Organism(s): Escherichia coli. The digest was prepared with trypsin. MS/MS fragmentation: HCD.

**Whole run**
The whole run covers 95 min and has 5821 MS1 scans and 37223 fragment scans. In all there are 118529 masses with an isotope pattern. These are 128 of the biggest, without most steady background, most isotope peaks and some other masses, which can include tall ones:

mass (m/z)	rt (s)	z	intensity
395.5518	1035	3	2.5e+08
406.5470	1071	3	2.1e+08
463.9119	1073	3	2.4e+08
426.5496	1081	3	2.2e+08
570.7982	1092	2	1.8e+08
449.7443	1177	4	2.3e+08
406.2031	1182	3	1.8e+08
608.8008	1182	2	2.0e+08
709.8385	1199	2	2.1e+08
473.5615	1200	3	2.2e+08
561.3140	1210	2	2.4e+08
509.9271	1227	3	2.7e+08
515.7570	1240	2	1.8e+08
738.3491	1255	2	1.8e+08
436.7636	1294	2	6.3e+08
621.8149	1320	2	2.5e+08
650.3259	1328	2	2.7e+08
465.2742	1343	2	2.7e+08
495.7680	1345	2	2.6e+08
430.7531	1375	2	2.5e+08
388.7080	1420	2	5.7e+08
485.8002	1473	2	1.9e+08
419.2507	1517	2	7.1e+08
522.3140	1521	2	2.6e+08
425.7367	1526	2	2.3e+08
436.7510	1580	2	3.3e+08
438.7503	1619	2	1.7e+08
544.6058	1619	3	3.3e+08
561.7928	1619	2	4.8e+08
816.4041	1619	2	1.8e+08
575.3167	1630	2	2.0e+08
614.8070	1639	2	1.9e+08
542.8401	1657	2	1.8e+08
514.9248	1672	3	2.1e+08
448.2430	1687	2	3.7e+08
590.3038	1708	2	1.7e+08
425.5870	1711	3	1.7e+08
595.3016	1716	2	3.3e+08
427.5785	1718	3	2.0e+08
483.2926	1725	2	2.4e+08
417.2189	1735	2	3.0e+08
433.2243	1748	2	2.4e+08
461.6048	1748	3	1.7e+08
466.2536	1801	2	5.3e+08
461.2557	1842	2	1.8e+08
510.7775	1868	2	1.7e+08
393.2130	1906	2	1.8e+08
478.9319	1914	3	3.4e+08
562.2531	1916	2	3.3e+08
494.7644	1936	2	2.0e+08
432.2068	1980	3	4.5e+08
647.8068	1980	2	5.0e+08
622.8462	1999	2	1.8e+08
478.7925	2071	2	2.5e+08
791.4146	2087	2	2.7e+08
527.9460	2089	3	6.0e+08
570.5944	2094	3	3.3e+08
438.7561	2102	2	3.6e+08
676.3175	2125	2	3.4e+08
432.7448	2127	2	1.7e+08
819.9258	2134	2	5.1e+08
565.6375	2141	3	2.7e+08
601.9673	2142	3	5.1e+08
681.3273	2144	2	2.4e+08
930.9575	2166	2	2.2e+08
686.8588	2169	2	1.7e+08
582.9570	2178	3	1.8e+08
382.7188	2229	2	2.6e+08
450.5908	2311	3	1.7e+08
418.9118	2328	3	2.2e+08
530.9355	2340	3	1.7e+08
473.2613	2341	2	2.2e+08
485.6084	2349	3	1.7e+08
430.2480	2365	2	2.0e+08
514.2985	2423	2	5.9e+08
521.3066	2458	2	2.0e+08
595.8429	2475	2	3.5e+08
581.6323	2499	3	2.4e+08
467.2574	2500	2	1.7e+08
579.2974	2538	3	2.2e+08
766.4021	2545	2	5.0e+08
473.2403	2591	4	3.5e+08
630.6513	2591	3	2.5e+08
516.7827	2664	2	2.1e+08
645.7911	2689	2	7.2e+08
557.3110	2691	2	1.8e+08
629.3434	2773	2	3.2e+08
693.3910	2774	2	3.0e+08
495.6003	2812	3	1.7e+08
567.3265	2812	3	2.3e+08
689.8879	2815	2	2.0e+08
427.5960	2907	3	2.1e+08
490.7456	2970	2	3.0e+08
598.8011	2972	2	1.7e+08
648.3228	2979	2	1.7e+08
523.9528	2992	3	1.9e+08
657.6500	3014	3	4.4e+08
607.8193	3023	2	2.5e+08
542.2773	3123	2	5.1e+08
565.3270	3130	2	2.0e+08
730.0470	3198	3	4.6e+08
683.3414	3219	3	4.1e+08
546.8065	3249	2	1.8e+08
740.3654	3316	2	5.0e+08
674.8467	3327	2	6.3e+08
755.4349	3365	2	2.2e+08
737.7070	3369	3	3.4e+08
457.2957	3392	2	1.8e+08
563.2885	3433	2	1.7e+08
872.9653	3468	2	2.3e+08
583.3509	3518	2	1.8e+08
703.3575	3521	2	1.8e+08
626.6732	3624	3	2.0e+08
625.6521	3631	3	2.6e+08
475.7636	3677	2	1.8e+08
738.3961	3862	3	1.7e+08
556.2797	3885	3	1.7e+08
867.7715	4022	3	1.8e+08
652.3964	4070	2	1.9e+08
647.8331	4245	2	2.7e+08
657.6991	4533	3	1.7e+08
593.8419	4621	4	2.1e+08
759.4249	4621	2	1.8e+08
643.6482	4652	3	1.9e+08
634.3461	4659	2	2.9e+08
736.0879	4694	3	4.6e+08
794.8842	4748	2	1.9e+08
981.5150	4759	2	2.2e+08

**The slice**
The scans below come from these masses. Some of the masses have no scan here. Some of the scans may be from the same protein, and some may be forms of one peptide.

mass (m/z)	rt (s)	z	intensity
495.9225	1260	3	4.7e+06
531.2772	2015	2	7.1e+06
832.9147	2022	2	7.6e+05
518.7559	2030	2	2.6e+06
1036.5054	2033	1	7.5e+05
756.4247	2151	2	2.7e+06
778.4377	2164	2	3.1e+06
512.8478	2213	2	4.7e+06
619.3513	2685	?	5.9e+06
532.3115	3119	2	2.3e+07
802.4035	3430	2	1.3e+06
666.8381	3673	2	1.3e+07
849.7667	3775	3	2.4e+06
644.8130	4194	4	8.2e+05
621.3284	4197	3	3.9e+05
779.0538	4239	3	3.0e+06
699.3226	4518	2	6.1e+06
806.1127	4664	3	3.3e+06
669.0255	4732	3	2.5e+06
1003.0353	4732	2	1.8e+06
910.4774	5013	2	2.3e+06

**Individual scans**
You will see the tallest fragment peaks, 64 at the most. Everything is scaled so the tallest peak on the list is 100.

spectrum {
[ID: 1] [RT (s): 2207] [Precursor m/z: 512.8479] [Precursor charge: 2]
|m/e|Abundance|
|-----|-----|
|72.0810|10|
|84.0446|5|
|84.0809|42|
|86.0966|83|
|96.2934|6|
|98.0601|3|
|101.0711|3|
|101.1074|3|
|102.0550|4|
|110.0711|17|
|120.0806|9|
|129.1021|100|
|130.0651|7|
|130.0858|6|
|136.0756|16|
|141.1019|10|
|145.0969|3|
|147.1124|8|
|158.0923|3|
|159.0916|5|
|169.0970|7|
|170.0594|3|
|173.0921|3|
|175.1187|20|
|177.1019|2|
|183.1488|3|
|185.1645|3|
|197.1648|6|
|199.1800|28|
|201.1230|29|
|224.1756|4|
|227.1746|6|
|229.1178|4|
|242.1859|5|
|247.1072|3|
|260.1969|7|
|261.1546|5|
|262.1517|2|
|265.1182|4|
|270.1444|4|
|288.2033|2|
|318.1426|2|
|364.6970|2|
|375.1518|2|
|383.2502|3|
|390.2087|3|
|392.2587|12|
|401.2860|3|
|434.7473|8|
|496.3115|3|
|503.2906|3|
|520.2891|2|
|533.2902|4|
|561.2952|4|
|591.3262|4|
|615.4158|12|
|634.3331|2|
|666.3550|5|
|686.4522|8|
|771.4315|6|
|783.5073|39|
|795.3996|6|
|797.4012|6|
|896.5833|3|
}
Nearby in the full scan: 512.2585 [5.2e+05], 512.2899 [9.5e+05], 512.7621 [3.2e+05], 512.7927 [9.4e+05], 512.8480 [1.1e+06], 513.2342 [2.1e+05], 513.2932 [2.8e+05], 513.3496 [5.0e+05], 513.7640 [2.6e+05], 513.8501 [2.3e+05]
Annotated peaks: y1 at 175.1187, y2 at 288.2033, y3 at 401.2860, y5 at 615.4158, y6 at 686.4522, y7 at 783.5073, y7++ at 392.2587, y8 at 896.5833, b2 at 242.1859, y1-NH3 at 158.0923, y7-H2O++ at 383.2502, b2-H2O at 224.1756, a1 at 101.1074, internal PAT at 270.1444, internal PATII at 496.3115, immonium K-NH3 at 84.0809, immonium L/I at 86.0966
What it could be: {"KLPATIILR": "almost certain, 99%"}
Source protein: DNA-directed RNA polymerase subunit beta (rpoB, P0A8V4)

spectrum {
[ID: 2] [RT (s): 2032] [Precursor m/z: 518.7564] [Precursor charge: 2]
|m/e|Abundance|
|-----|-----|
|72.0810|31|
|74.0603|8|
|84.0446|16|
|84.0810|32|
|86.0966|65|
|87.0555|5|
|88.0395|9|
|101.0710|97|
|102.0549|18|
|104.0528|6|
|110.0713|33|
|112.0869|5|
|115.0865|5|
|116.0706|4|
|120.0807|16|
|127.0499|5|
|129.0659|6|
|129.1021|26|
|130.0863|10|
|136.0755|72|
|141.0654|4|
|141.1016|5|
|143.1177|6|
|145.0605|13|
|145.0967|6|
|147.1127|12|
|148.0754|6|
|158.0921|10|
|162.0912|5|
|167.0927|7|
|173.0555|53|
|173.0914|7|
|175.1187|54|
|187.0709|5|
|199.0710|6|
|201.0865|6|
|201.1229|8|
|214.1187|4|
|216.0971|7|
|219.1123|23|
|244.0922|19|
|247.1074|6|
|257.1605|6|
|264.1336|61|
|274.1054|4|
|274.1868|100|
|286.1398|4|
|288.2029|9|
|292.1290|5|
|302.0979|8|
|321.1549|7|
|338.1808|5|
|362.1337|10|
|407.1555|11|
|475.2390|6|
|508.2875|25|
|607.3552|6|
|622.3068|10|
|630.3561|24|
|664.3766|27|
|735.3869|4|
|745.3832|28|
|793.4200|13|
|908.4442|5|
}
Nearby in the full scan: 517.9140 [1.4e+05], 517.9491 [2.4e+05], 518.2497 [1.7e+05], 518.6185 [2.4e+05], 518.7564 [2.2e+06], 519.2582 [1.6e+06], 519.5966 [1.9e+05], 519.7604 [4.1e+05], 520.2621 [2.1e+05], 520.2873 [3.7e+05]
Annotated peaks: y1 at 175.1187, y2 at 274.1868, y6 at 630.3561, y7 at 745.3832, y8 at 908.4442, b1 at 129.0659, b2 at 292.1290, b3 at 407.1555, y1-NH3 at 158.0921, y2-NH3 at 257.1605, a1 at 101.0710, a2 at 264.1336, internal AD at 187.0709, internal GAD at 244.0922, internal DLG at 286.1398, immonium V at 72.0810, immonium L/I at 86.0966, immonium D at 88.0395, immonium R-NH3 at 112.0869, immonium Y at 136.0755
What it could be: {"[Carbamidomethyl]-AYDLGADVR": "highly likely, 85%", "something unlisted": "less likely, 15%"}
Source protein: DNA-directed RNA polymerase subunit beta (rpoB, P0A8V4)

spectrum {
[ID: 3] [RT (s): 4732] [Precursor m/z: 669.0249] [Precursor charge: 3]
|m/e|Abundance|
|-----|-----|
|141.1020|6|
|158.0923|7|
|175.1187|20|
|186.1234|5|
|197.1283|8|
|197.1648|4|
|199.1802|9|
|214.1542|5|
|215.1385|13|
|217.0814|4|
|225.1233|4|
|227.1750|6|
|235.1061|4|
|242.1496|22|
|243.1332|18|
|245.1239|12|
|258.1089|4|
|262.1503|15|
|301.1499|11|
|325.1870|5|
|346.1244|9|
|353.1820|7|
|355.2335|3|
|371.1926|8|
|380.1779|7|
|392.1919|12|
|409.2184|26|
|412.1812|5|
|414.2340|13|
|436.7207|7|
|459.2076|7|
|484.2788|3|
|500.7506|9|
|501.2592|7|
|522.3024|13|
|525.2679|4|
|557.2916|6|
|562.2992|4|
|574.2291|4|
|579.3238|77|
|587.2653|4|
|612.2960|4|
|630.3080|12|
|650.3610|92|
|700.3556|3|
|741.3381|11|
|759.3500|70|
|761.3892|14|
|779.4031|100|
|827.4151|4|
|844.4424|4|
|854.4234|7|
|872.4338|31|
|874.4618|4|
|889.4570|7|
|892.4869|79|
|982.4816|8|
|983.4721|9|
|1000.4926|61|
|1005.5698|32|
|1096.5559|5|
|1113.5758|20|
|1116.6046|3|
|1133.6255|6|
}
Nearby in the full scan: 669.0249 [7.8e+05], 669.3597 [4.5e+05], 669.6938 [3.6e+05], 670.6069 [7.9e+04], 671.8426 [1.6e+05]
Annotated peaks: y1 at 175.1187, y2 at 262.1503, y3 at 409.2184, y4 at 522.3024, y5 at 579.3238, y6 at 650.3610, y7 at 779.4031, y8 at 892.4869, y9 at 1005.5698, y10 at 1133.6255, b1 at 186.1234, b2 at 301.1499, b3 at 414.2340, b5 at 630.3080, b6 at 759.3500, b6++ at 380.1779, b7 at 872.4338, b7++ at 436.7207, b8 at 1000.4926, b8++ at 500.7506, b9 at 1113.5758, b9++ at 557.2916, y1-NH3 at 158.0923, y2-NH3 at 245.1239, y3-NH3 at 392.1919, y5-NH3 at 562.2992, y7-H2O at 761.3892, y10-NH3 at 1116.6046, y15-NH3++ at 844.4424, b5-H2O at 612.2960, b6-H2O at 741.3381, b7-H2O at 854.4234, b8-H2O at 982.4816, b8-NH3 at 983.4721, b9-NH3 at 1096.5559, internal IL-CO at 199.1802, internal LQ-CO at 214.1542, internal EL-CO at 215.1385, internal SE at 217.0814, internal EL-H2O at 225.1233, internal IL at 227.1750, internal FS at 235.1061, internal LQ at 242.1496, internal EL at 243.1332, internal EAG at 258.1089, internal SEE at 346.1244, internal ELQ-H2O at 353.1820, internal LQI at 355.2335, internal ELQ at 371.1926, internal LSEE at 459.2076, internal ELQI at 484.2788
What it could be: {"[Carbamidomethyl]-KDLSEELQILEAGLFSR": "highly likely, 85%", "something unlisted": "less likely, 15%"}
Source protein: DNA-directed RNA polymerase subunit beta (rpoB, P0A8V4)

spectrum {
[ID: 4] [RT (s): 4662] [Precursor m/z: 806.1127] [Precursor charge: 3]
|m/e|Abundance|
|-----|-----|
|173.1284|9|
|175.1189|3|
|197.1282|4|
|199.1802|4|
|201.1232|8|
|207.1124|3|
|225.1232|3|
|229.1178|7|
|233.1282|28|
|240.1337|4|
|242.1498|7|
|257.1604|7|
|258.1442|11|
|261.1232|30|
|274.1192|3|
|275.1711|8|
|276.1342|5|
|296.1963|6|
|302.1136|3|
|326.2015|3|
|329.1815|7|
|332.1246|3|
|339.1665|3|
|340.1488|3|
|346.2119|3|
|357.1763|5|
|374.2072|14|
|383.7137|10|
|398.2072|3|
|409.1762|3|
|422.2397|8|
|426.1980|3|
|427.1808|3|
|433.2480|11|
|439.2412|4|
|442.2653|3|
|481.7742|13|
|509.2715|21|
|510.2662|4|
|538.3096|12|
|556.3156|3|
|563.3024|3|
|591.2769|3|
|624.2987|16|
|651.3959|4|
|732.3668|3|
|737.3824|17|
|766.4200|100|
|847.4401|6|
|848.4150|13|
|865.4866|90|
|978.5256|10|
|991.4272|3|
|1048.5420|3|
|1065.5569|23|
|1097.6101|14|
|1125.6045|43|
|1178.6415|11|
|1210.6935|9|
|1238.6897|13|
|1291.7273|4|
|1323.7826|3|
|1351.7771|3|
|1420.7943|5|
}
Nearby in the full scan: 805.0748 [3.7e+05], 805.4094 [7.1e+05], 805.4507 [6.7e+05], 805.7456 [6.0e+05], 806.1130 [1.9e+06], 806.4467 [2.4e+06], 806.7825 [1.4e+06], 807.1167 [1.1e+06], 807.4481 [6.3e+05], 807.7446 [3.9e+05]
Annotated peaks: y2 at 275.1711, y3 at 422.2397, y4 at 509.2715, y5 at 624.2987, y6 at 737.3824, y8 at 978.5256, y9 at 1065.5569, y10 at 1178.6415, y11 at 1291.7273, b3 at 439.2412, b4 at 538.3096, b5 at 651.3959, b5++ at 326.2015, b6 at 766.4200, b6++ at 383.7137, b7 at 865.4866, b7++ at 433.2480, b8++ at 481.7742, b9 at 1125.6045, b9++ at 563.3024, b10 at 1238.6897, b11 at 1351.7771, y2-H2O at 257.1604, y2-NH3 at 258.1442, y7-NH3 at 848.4150, b12-H2O at 1420.7943, a9 at 1097.6101, a10 at 1210.6935, a11 at 1323.7826, internal LS-CO at 173.1284, internal VP at 197.1282, internal LS at 201.1232, internal LD at 229.1178, internal PY-CO at 233.1282, internal IQ at 242.1498, internal PY at 261.1232, internal FQ at 276.1342, internal SIQ at 329.1815, internal QLD at 357.1763, internal PYL at 374.2072, internal LSIQ at 442.2653
What it could be: {"[Carbamidomethyl]-RPQVLDVPYLLSIQLDSFQK": "about even, 60%", "something unlisted": "about even, 40%"}
Source protein: DNA-directed RNA polymerase subunit beta (rpoB, P0A8V4), if the peptide is right

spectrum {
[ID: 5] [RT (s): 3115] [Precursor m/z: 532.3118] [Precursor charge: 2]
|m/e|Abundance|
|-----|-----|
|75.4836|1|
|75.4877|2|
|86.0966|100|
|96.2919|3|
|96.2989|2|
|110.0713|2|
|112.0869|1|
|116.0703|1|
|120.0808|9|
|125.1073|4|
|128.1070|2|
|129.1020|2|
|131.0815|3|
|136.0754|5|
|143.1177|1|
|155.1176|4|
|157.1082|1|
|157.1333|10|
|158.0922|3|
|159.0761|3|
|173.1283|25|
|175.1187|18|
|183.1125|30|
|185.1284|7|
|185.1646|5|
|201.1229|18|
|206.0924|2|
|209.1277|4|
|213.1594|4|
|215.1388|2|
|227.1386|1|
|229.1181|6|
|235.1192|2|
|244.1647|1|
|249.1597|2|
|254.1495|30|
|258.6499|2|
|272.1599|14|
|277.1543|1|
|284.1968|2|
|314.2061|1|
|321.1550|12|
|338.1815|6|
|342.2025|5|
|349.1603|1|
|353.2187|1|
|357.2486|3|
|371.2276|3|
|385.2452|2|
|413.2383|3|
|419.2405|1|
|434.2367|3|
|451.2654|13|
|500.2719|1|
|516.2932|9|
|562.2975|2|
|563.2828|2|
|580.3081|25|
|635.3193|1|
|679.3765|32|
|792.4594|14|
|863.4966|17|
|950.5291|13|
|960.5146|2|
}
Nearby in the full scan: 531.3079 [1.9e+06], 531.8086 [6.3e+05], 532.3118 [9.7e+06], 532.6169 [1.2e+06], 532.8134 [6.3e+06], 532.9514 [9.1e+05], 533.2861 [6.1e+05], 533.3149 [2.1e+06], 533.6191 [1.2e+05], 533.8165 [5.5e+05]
Annotated peaks: y1 at 175.1187, y2 at 338.1815, y3 at 451.2654, y4 at 580.3081, y5 at 679.3765, y6 at 792.4594, y7 at 863.4966, y8 at 950.5291, b2 at 201.1229, b3 at 272.1599, b4 at 385.2452, y1-H2O at 157.1082, y1-NH3 at 158.0922, y2-NH3 at 321.1550, y3-NH3 at 434.2367, y4-H2O at 562.2975, y4-NH3 at 563.2828, b2-H2O at 183.1125, b3-H2O at 254.1495, a2 at 173.1283, a3 at 244.1647, a4 at 357.2486, internal SA-CO at 131.0815, internal AL-CO at 157.1333, internal SA at 159.0761, internal AL at 185.1284, internal LV-CO at 185.1646, internal LV at 213.1594, internal VE at 229.1181, internal IY-CO at 249.1597, internal IY at 277.1543, internal ALV at 284.1968, internal LVE at 342.2025, internal SALV at 371.2276, internal ALVE at 413.2383, immonium L/I at 86.0966, immonium R-NH3 at 112.0869, immonium Y at 136.0754
What it could be: {"LSALVEIYR": "almost certain, 99%"}
Source protein: DNA-directed RNA polymerase subunit beta (rpoB, P0A8V4)

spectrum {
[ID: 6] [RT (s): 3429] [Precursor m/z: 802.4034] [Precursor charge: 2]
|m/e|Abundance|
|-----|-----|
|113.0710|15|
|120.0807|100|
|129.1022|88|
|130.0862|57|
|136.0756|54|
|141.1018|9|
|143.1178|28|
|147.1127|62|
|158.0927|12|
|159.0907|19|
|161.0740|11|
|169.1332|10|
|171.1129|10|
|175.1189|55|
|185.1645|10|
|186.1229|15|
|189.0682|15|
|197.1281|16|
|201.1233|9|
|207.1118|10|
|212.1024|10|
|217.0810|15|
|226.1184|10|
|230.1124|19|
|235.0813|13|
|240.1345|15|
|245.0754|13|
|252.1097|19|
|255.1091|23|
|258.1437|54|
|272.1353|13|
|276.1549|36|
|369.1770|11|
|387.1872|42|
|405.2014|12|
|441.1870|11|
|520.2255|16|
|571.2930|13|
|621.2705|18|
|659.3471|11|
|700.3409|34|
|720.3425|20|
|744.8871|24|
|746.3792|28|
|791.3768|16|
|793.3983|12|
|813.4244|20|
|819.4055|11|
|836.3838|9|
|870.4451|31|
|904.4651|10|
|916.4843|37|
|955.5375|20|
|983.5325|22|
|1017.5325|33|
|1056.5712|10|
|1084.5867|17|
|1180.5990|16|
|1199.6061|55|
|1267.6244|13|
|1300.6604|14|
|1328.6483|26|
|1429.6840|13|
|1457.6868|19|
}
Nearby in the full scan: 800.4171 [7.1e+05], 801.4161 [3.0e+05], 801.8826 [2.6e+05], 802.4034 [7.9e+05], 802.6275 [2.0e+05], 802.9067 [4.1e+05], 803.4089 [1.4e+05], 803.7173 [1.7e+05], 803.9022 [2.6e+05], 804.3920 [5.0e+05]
Annotated peaks: y1 at 147.1127, y2 at 276.1549, y3 at 405.2014, y4 at 520.2255, y5 at 621.2705, y7 at 791.3768, y8 at 904.4651, y12++ at 744.8871, b2 at 272.1353, b4 at 571.2930, b5 at 700.3409, b6 at 813.4244, b7 at 870.4451, b8 at 983.5325, b9 at 1084.5867, b10 at 1199.6061, b11 at 1328.6483, b12 at 1457.6868, y1-H2O at 129.1022, y1-NH3 at 130.0862, y2-H2O at 258.1437, y3-H2O at 387.1872, b2-NH3 at 255.1091, b3-NH3 at 441.1870, b12-H2O++ at 720.3425, a8 at 955.5375, a11 at 1300.6604, precursor-H2O++ at 793.3983, internal LG-CO at 143.1178, internal LG at 171.1129, internal TD at 217.0810, internal DE at 245.0754, immonium W at 159.0907
What it could be: {"DRWLELGLTDEEK": "almost certain, 99%"}
Source protein: DNA-directed RNA polymerase subunit beta (rpoB, P0A8V4)

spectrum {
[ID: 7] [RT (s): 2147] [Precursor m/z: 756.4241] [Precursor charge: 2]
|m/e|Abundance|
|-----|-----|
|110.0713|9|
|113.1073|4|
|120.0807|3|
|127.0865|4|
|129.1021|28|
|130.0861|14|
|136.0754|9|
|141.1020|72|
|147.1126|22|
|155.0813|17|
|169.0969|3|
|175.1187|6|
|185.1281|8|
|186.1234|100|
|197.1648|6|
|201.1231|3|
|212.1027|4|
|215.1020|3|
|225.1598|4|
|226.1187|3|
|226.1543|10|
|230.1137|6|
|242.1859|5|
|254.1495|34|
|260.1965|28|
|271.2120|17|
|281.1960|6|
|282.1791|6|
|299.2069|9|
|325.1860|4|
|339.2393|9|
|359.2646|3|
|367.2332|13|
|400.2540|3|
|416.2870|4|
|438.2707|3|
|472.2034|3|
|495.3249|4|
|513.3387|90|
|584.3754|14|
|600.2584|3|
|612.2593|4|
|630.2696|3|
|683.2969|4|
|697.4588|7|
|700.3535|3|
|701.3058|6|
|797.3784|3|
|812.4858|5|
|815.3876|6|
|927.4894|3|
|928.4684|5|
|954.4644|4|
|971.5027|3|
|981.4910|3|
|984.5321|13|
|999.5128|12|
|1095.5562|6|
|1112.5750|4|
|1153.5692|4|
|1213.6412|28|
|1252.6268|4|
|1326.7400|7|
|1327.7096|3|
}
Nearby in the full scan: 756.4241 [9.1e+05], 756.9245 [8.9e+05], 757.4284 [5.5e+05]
Annotated peaks: y1 at 147.1126, y2 at 260.1965, y3 at 359.2646, y4 at 416.2870, y5 at 513.3387, y6 at 584.3754, y7 at 697.4588, y8 at 812.4858, y10 at 984.5321, y12 at 1213.6412, b1 at 186.1234, b2 at 299.2069, b3 at 400.2540, b7 at 815.3876, b8 at 928.4684, b9 at 999.5128, y1-H2O at 129.1021, y1-NH3 at 130.0861, y2-H2O at 242.1859, y11-NH3 at 1095.5562, b2-H2O at 281.1960, b2-NH3 at 282.1791, b7-H2O at 797.3784, b9-H2O at 981.4910, a2 at 271.2120, internal PG-CO at 127.0865, internal AP-CO at 141.1020, internal PG at 155.0813, internal AP at 169.0969, internal LA at 185.1281, internal TQ-H2O at 212.1027, internal APG at 226.1187, internal TQ at 230.1137, internal PGV at 254.1495, internal APGV at 325.1860, internal PGVL at 367.2332
What it could be: {"[Carbamidomethyl]-KITQGDDLAPGVLK": "more likely than not, 80%", "K[Carbamidomethyl]ITQGDDLAPGVLK": "less likely, 10%"}
The peaks do not settle the modification site.
Source protein: DNA-directed RNA polymerase subunit beta (rpoB, P0A8V4)

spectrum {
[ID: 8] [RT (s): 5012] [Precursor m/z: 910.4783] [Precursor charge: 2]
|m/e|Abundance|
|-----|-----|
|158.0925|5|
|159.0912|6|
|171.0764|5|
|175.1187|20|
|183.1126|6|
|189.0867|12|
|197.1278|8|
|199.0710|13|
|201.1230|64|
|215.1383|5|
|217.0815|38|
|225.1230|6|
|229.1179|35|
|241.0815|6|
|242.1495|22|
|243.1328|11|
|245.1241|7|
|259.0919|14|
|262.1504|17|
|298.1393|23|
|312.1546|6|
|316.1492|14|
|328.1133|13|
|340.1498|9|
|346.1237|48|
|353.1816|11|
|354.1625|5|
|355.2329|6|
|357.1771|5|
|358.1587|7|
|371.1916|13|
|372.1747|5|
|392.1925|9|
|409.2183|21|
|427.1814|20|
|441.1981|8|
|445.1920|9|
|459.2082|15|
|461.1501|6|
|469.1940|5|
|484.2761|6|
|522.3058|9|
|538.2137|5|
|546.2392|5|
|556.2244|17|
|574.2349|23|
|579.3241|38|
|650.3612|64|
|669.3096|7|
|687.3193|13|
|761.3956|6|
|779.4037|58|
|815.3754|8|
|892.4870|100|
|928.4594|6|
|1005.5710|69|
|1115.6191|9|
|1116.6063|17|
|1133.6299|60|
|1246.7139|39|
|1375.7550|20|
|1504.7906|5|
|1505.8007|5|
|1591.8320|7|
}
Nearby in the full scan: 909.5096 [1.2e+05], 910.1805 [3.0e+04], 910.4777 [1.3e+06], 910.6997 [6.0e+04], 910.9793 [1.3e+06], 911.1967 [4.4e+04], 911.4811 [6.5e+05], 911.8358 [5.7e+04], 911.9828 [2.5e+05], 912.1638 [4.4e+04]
Relative to scan 3, this peptide measures about 185.11 Da lighter. Recurring here: scan 3's y3, y4, y5, y6, y7, y8, y9 and y10. Moved by the same mass: scan 3's b3 to 229.1179 (b2 here), b5 to 445.1920 (b4 here), b6 to 574.2349 (b5 here), b7 to 687.3193 (b6 here), b8 to 815.3754 (b7 here).
Annotated peaks: y1 at 175.1187, y2 at 262.1504, y3 at 409.2183, y4 at 522.3058, y5 at 579.3241, y6 at 650.3612, y7 at 779.4037, y8 at 892.4870, y9 at 1005.5710, y10 at 1133.6299, y11 at 1246.7139, y12 at 1375.7550, y13 at 1504.7906, y14 at 1591.8320, b2 at 229.1179, b3 at 316.1492, b4 at 445.1920, b5 at 574.2349, b6 at 687.3193, b7 at 815.3754, b8 at 928.4594, y1-NH3 at 158.0925, y2-NH3 at 245.1241, y3-NH3 at 392.1925, y7-H2O at 761.3956, y10-H2O at 1115.6191, y10-NH3 at 1116.6063, b3-H2O at 298.1393, b4-H2O at 427.1814, b5-H2O at 556.2244, b6-H2O at 669.3096, a2 at 201.1230, a5 at 546.2392, internal SE-CO at 189.0867, internal SE-H2O at 199.0710, internal EL-CO at 215.1383, internal SE at 217.0815, internal EL-H2O at 225.1230, internal EE-H2O at 241.0815, internal LQ at 242.1495, internal EL at 243.1328, internal EE at 259.0919, internal SEE-H2O at 328.1133, internal SEE at 346.1237, internal ELQ-H2O at 353.1816, internal EEL-H2O at 354.1625, internal LQI at 355.2329, internal ELQ at 371.1916, internal EEL at 372.1747, internal LSEE at 459.2082, internal ELQI at 484.2761, y13 isotope at 1505.8007
What it could be: {"DLSEELQILEAGLFSR": "almost certain, 99%"}
Source protein: DNA-directed RNA polymerase subunit beta (rpoB, P0A8V4)

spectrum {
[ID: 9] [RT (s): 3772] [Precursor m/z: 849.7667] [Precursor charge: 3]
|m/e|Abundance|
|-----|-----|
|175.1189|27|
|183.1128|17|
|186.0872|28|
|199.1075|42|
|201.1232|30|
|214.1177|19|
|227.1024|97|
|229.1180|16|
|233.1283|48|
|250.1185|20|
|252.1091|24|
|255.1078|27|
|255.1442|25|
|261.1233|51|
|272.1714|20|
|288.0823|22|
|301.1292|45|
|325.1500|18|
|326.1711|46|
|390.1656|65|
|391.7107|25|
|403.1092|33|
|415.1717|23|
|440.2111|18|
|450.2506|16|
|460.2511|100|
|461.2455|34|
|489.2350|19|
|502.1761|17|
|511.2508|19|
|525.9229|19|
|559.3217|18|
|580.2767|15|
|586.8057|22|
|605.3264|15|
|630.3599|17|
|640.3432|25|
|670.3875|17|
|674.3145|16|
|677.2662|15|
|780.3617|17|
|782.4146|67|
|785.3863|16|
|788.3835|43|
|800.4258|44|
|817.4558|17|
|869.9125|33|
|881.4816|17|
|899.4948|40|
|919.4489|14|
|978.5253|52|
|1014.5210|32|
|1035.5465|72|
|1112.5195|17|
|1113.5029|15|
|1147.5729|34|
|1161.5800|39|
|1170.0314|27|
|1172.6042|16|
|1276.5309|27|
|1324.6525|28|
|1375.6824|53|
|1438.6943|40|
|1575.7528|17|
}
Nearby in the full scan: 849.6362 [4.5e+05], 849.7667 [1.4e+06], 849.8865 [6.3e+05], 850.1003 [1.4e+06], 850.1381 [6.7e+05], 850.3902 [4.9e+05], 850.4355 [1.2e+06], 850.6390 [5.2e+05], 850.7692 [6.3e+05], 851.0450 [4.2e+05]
Annotated peaks: none
What it could be: unassigned

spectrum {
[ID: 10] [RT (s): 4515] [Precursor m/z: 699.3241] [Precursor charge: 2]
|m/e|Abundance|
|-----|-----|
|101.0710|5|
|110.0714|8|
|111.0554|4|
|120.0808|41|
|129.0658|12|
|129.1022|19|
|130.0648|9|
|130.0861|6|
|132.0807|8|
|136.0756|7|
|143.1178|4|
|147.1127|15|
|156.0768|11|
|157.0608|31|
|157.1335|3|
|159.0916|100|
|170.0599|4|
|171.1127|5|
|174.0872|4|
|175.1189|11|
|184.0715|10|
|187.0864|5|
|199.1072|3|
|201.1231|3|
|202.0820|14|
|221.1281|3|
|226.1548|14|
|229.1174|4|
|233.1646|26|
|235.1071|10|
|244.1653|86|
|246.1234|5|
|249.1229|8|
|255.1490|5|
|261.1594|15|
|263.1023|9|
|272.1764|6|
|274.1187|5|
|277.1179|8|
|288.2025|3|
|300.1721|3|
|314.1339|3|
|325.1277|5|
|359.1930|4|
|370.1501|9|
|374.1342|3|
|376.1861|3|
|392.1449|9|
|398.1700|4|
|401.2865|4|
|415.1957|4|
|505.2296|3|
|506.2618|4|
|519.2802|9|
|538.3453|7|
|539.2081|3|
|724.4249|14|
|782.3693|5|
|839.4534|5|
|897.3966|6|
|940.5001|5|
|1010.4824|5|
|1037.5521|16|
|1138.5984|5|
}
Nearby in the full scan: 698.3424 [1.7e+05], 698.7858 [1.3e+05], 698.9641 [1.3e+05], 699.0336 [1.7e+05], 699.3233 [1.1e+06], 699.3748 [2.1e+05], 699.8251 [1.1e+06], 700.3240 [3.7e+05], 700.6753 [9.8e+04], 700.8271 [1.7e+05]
Annotated peaks: y1 at 147.1127, y2 at 244.1653, y3 at 359.1930, y4 at 506.2618, y6 at 782.3693, y7 at 897.3966, y8 at 1010.4824, b2 at 202.0820, y1-H2O at 129.1022, y1-NH3 at 130.0861, y2-H2O at 226.1548, b2-H2O at 184.0715, b3-H2O at 370.1501, a2 at 174.0872, internal LD-CO at 201.1231, internal LD at 229.1174, internal DF-CO at 235.1071, internal SW-CO at 246.1234, internal FE-CO at 249.1229, internal DF at 263.1023, internal WL-CO at 272.1764, internal SW at 274.1187, internal FE at 277.1179, internal WL at 300.1721, internal DFE-H2O at 374.1342, internal LDF at 376.1861, internal DFE at 392.1449, internal WLD at 415.1957, internal LDFE at 505.2296, immonium F at 120.0808, immonium W at 159.0916
What it could be: {"[Carbamidomethyl]-GSWLDFEFDPK": "more likely than not, 70%", "something unlisted": "less likely, 30%"}
Source protein: DNA-directed RNA polymerase subunit beta (rpoB, P0A8V4), if the peptide is right

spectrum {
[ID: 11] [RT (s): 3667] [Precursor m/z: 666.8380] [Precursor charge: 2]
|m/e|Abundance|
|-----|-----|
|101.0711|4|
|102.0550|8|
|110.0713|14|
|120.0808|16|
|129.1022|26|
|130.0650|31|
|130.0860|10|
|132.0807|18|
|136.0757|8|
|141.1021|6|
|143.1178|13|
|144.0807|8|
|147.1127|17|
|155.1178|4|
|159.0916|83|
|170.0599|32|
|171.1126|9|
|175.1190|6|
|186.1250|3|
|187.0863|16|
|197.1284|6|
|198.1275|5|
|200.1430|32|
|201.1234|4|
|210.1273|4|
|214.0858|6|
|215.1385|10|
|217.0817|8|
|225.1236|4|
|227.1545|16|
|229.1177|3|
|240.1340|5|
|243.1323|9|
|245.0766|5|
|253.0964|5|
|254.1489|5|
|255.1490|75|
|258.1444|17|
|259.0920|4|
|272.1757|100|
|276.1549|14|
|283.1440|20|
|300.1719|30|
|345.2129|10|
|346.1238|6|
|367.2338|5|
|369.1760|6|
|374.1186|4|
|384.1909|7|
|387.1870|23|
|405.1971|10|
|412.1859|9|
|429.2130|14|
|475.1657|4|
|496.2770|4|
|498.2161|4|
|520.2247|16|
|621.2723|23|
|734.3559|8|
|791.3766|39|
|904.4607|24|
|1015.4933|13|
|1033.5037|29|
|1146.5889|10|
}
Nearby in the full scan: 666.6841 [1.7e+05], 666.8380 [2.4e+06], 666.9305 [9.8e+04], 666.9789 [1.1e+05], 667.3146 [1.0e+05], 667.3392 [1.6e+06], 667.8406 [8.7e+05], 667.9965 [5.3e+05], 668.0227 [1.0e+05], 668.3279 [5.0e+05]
Relative to scan 6, the neutral mass is about 271.13 Da lighter. Recurring here: scan 6's y1, y2, y3, y4, y5, y7 and y8. Moved by the same mass: scan 6's b5 to 429.2130 (b3 here).
Annotated peaks: y1 at 147.1127, y2 at 276.1549, y3 at 405.1971, y4 at 520.2247, y5 at 621.2723, y6 at 734.3559, y7 at 791.3766, y8 at 904.4607, y9 at 1033.5037, y10 at 1146.5889, b2 at 300.1719, b3 at 429.2130, y1-H2O at 129.1022, y1-NH3 at 130.0860, y2-H2O at 258.1444, y3-H2O at 387.1870, y9-H2O at 1015.4933, a2 at 272.1757, internal LG-CO at 143.1178, internal LG at 171.1126, internal LT-H2O at 197.1284, internal LT at 215.1385, internal TD at 217.0817, internal LE-H2O at 225.1236, internal LE at 243.1323, internal DE at 245.0766, internal EE at 259.0920, internal TDE at 346.1238, internal DEE at 374.1186, internal TDEE at 475.1657, immonium E at 102.0550, immonium W at 159.0916
What it could be: {"WLELGLTDEEK": "almost certain, 99%"}
Source protein: DNA-directed RNA polymerase subunit beta (rpoB, P0A8V4)

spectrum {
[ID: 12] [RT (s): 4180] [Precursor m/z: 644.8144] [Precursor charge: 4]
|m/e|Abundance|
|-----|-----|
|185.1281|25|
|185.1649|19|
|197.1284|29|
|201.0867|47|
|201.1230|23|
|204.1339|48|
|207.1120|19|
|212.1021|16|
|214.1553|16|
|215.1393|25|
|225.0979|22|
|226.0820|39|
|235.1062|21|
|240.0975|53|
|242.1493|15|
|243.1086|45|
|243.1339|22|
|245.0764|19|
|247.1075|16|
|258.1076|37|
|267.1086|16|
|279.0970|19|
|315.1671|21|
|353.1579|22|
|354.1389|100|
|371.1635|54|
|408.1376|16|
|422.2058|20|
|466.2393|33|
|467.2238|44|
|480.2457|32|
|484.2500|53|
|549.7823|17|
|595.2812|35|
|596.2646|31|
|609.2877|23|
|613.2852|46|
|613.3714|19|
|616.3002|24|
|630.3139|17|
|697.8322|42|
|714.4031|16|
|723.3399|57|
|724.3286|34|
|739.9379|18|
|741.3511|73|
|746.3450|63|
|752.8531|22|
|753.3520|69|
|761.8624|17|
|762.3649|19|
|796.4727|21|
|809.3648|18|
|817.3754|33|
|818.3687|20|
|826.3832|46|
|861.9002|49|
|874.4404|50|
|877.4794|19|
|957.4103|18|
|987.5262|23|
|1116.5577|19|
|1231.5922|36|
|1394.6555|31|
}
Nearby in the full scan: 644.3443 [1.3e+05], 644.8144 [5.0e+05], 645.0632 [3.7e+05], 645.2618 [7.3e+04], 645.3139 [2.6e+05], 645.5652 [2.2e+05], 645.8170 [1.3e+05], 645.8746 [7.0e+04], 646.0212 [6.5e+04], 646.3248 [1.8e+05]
Annotated peaks: y1 at 204.1339, y3 at 480.2457, y4 at 609.2877, y5 at 746.3450, y6 at 874.4404, y7 at 987.5262, y8 at 1116.5577, y9 at 1231.5922, y9++ at 616.3002, y10 at 1394.6555, y10++ at 697.8322, y11++ at 761.8624, y12++ at 826.3832, y13++ at 861.9002, b2 at 243.1086, b3 at 371.1635, b4 at 484.2500, b6 at 741.3511, y2-H2O at 315.1671, y8-H2O++ at 549.7823, y11-H2O++ at 752.8531, y11-NH3++ at 753.3520, y12-H2O++ at 817.3754, b2-H2O at 225.0979, b2-NH3 at 226.0820, b3-H2O at 353.1579, b3-NH3 at 354.1389, b4-H2O at 466.2393, b4-NH3 at 467.2238, b5-H2O at 595.2812, b5-NH3 at 596.2646, b6-H2O at 723.3399, b6-NH3 at 724.3286, internal LA at 185.1281, internal AE at 201.0867, internal QL-CO at 214.1553, internal LE-CO at 215.1393, internal EQ-H2O at 240.0975, internal QL at 242.1493, internal LE at 243.1339, internal DE at 245.0764, internal EQ at 258.1076, internal HE at 267.1086, internal YD at 279.0970, internal YDE at 408.1376, y11++ isotope at 762.3649
What it could be: {"QNQLEQLAEQYDELKHEFEK[Carbamidomethyl]": "about even, 45%", "QNQLEQLAEQYDELKHEFE[Carbamidomethyl]K": "less likely, 30%", "something unlisted": "less likely, 25%"}
The peaks do not settle the modification site.
Source protein: DNA-directed RNA polymerase subunit beta (rpoB, P0A8V4), if the peptide is right

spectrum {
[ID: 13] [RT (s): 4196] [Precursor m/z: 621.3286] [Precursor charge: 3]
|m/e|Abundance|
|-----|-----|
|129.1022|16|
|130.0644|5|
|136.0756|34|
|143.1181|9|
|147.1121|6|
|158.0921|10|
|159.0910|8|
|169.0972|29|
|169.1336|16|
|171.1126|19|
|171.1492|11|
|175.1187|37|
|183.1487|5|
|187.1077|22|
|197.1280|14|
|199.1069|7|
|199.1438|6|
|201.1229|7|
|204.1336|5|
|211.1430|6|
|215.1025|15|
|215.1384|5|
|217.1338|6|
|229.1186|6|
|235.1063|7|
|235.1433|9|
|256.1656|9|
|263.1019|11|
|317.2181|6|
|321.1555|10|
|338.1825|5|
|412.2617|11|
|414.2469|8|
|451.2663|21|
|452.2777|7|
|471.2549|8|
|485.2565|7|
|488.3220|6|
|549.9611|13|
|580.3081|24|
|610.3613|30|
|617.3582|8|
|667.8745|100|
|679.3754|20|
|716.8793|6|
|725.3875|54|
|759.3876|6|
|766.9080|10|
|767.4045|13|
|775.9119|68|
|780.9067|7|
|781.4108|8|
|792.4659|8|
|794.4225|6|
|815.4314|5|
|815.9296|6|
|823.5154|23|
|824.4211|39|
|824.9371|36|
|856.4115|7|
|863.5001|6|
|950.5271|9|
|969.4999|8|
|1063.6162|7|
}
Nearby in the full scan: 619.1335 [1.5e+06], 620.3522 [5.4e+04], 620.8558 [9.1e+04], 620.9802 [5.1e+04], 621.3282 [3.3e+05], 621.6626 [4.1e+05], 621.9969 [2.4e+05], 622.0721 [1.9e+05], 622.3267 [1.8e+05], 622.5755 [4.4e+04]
Against scan 5, this peptide measures about 798.35 Da heavier. Recurring here: scan 5's y1, y2, y3, y4, y5, y6, y7 and y8.
Annotated peaks: y1 at 175.1187, y2 at 338.1825, y3 at 451.2663, y4 at 580.3081, y5 at 679.3754, y6 at 792.4659, y7 at 863.5001, y8 at 950.5271, y9 at 1063.6162, y10++ at 610.3613, y11++ at 667.8745, y12++ at 725.3875, y13++ at 775.9119, y14+++ at 549.9611, b2 at 215.1025, y1-NH3 at 158.0921, y2-NH3 at 321.1555, y12-NH3++ at 716.8793, y13-H2O++ at 766.9080, y13-NH3++ at 767.4045, y14-H2O++ at 815.4314, y14-NH3++ at 815.9296, a2 at 187.1077, internal PT-CO at 171.1126, internal PT at 199.1069, internal LS at 201.1229, internal VE at 229.1186, immonium Y at 136.0756
What it could be: {"VDPTN[Deamidated]DRLSALVEIYR": "almost certain, 99%"}
Source protein: DNA-directed RNA polymerase subunit beta (rpoB, P0A8V4)

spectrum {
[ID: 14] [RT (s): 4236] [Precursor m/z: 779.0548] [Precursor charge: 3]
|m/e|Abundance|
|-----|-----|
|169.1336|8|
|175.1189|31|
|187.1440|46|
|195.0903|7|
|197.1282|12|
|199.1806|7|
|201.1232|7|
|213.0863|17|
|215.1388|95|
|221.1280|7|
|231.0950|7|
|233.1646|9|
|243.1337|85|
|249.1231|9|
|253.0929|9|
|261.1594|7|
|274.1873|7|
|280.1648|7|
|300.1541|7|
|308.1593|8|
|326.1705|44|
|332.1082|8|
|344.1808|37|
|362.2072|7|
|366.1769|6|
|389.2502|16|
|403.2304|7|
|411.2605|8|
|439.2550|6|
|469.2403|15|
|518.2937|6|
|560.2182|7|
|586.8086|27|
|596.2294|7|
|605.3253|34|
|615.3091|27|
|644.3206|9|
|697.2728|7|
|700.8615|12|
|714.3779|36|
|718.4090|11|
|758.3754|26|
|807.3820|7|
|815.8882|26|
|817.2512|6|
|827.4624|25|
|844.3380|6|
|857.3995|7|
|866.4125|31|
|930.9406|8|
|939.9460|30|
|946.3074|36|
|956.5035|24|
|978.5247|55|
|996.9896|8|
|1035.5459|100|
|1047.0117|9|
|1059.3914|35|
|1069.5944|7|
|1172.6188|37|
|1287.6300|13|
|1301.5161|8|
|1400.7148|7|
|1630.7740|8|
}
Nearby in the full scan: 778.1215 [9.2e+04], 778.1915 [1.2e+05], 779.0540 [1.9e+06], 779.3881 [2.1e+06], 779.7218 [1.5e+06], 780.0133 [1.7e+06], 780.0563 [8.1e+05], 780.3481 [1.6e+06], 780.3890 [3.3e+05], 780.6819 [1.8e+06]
Annotated peaks: y1 at 175.1189, y3 at 389.2502, y4 at 518.2937, y5 at 605.3253, y6 at 718.4090, y8 at 978.5247, y9 at 1035.5459, y10++ at 586.8086, y11 at 1287.6300, y11++ at 644.3206, y12 at 1400.7148, y12++ at 700.8615, y13++ at 758.3754, y14 at 1630.7740, y14++ at 815.8882, y15++ at 866.4125, y16++ at 939.9460, y18++ at 1047.0117, b2 at 243.1337, b3 at 344.1808, y14-NH3++ at 807.3820, y16-H2O++ at 930.9406, b3-H2O at 326.1705, b4-H2O at 439.2550, b15-NH3++ at 857.3995, a2 at 215.1388, internal IS at 201.1232, internal ET-H2O at 213.0863, internal FT-CO at 221.1280, internal ET at 231.0950, internal LF-CO at 233.1646, internal FT at 249.1231, internal DH at 253.0929, internal LF at 261.1594, internal TN[Deamidated]D at 332.1082, internal TLF at 362.2072, internal LDH at 366.1769
What it could be: {"IETLFTN[Deamidated]DLDHGPYISETLR": "almost certain, 99%"}
Source protein: DNA-directed RNA polymerase subunit beta (rpoB, P0A8V4)

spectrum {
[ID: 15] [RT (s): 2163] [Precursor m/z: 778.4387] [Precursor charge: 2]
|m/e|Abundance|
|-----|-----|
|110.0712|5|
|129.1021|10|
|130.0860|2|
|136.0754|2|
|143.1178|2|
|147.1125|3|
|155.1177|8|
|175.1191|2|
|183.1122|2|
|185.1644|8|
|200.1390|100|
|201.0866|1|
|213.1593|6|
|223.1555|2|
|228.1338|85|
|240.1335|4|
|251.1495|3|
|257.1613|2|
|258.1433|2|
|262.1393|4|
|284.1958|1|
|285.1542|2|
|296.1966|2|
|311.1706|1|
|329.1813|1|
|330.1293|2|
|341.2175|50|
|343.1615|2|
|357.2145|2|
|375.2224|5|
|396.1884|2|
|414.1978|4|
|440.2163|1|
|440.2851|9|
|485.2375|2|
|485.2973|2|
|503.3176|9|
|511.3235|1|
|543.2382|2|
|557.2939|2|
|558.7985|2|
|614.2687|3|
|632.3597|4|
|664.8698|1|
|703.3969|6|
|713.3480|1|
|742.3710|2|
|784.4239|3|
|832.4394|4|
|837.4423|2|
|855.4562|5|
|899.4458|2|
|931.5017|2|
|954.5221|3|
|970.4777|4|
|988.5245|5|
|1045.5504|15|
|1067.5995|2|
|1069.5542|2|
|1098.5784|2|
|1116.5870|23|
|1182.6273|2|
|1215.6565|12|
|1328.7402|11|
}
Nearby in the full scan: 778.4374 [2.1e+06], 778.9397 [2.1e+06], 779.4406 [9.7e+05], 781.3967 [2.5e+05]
Annotated peaks: y1 at 147.1125, y2 at 262.1393, y3 at 375.2224, y4 at 503.3176, y5 at 632.3597, y6 at 703.3969, y7 at 832.4394, y8 at 931.5017, y9 at 988.5245, y10 at 1045.5504, y11 at 1116.5870, y11++ at 558.7985, y12 at 1215.6565, y13 at 1328.7402, y13++ at 664.8698, b2 at 228.1338, b3 at 341.2175, b4 at 440.2851, b5 at 511.3235, y1-H2O at 129.1021, y1-NH3 at 130.0860, y3-H2O at 357.2145, y11-H2O at 1098.5784, a2 at 200.1390, internal VL-CO at 185.1644, internal EA at 201.0866, internal VL at 213.1593, internal EK-H2O at 240.1335, internal EK at 258.1433, internal LVA at 284.1958, internal VAGG at 285.1542, internal AEK-H2O at 311.1706, internal AEK at 329.1813, internal EAE at 330.1293, internal GGVE at 343.1615
What it could be: {"[Carbamidomethyl]-AVLVAGGVEAEKLDK": "more likely than not, 70%", "something unlisted": "less likely, 30%"}
Source protein: DNA-directed RNA polymerase subunit beta (rpoB, P0A8V4), if the peptide is right

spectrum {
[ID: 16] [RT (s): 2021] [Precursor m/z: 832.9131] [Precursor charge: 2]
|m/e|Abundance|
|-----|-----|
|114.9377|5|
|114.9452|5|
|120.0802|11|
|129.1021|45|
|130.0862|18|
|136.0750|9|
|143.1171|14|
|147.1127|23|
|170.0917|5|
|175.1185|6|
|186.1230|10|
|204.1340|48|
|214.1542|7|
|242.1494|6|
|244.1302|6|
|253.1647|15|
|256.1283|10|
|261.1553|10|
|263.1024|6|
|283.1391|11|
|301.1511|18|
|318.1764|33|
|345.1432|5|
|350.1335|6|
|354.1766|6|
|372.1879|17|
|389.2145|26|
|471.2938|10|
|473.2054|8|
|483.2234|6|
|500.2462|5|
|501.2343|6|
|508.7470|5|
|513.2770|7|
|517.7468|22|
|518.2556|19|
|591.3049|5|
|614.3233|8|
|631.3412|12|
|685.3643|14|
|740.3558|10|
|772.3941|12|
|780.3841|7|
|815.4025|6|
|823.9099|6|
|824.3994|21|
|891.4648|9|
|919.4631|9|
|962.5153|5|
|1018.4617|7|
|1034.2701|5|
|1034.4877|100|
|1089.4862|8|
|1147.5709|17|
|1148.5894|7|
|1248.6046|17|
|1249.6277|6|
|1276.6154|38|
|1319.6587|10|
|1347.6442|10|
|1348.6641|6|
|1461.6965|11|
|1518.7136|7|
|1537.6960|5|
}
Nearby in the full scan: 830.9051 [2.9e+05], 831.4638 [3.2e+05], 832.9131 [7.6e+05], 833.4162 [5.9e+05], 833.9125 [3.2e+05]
Annotated peaks: y1 at 147.1127, y2 at 204.1340, y3 at 318.1764, y4 at 389.2145, y5 at 518.2556, y6 at 631.3412, b4 at 513.2770, b5 at 614.3233, b6 at 685.3643, b7 at 772.3941, b8 at 919.4631, b9 at 1034.4877, b9++ at 517.7468, b10 at 1147.5709, b11 at 1276.6154, b12 at 1347.6442, b13 at 1461.6965, b14 at 1518.7136, y1-H2O at 129.1021, y1-NH3 at 130.0862, y2-H2O at 186.1230, y3-NH3 at 301.1511, y4-NH3 at 372.1879, y5-H2O at 500.2462, y5-NH3 at 501.2343, b2-NH3 at 253.1647, b9-H2O++ at 508.7470, a8 at 891.4648, a12 at 1319.6587, precursor-H2O++ at 823.9099, precursor-NH3++ at 824.3994, internal FD at 263.1024, internal SFD at 350.1335, immonium F at 120.0802
What it could be: {"LRGE[Carbamidomethyl]TASFDIEANGK": "less likely, 30%", "[Carbamidomethyl]-LRGETASFDIEANGK": "less likely, 25%", "something unlisted": "about even, 45%"}
The peaks do not settle the modification site.
Source protein: DNA-directed RNA polymerase subunit beta (rpoB, P0A8V4), if the peptide is right

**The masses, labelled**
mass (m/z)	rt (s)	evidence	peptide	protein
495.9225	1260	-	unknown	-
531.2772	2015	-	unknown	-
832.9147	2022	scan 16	LRGE[Carbamidomethyl]TASFDIEANGK (only a guess)	rpoB, if the peptide is right
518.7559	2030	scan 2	[Carbamidomethyl]-AYDLGADVR	rpoB
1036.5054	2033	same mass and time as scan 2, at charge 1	[Carbamidomethyl]-AYDLGADVR	rpoB
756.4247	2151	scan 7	[Carbamidomethyl]-KITQGDDLAPGVLK (site uncertain)	rpoB
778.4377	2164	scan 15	[Carbamidomethyl]-AVLVAGGVEAEKLDK (uncertain)	rpoB, if the peptide is right
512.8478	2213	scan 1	KLPATIILR	rpoB
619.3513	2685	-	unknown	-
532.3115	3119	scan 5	LSALVEIYR	rpoB
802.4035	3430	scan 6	DRWLELGLTDEEK	rpoB
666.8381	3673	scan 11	WLELGLTDEEK	rpoB
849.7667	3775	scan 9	unknown	-
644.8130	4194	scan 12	QNQLEQLAEQYDELKHEFEK[Carbamidomethyl] (only a guess)	rpoB, if the peptide is right
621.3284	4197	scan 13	VDPTN[Deamidated]DRLSALVEIYR	rpoB
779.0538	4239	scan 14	IETLFTN[Deamidated]DLDHGPYISETLR	rpoB
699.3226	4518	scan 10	[Carbamidomethyl]-GSWLDFEFDPK (uncertain)	rpoB, if the peptide is right
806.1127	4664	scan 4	[Carbamidomethyl]-RPQVLDVPYLLSIQLDSFQK (uncertain)	rpoB, if the peptide is right
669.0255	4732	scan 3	[Carbamidomethyl]-KDLSEELQILEAGLFSR	rpoB
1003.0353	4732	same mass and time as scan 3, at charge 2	[Carbamidomethyl]-KDLSEELQILEAGLFSR	rpoB
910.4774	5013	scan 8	DLSEELQILEAGLFSR	rpoB

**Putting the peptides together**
- Scans 1, 2, 3, 5, 6, 7, 8, 11, 13 and 14: 10 peptides of DNA-directed RNA polymerase subunit beta (rpoB, P0A8V4). These scans cover residues 203-211, 333-368, 958-974, 995-1007, 1035-1048 and 1148-1156 of its 1342 residues. Scans 4, 10, 12, 15 and 16 may belong here too.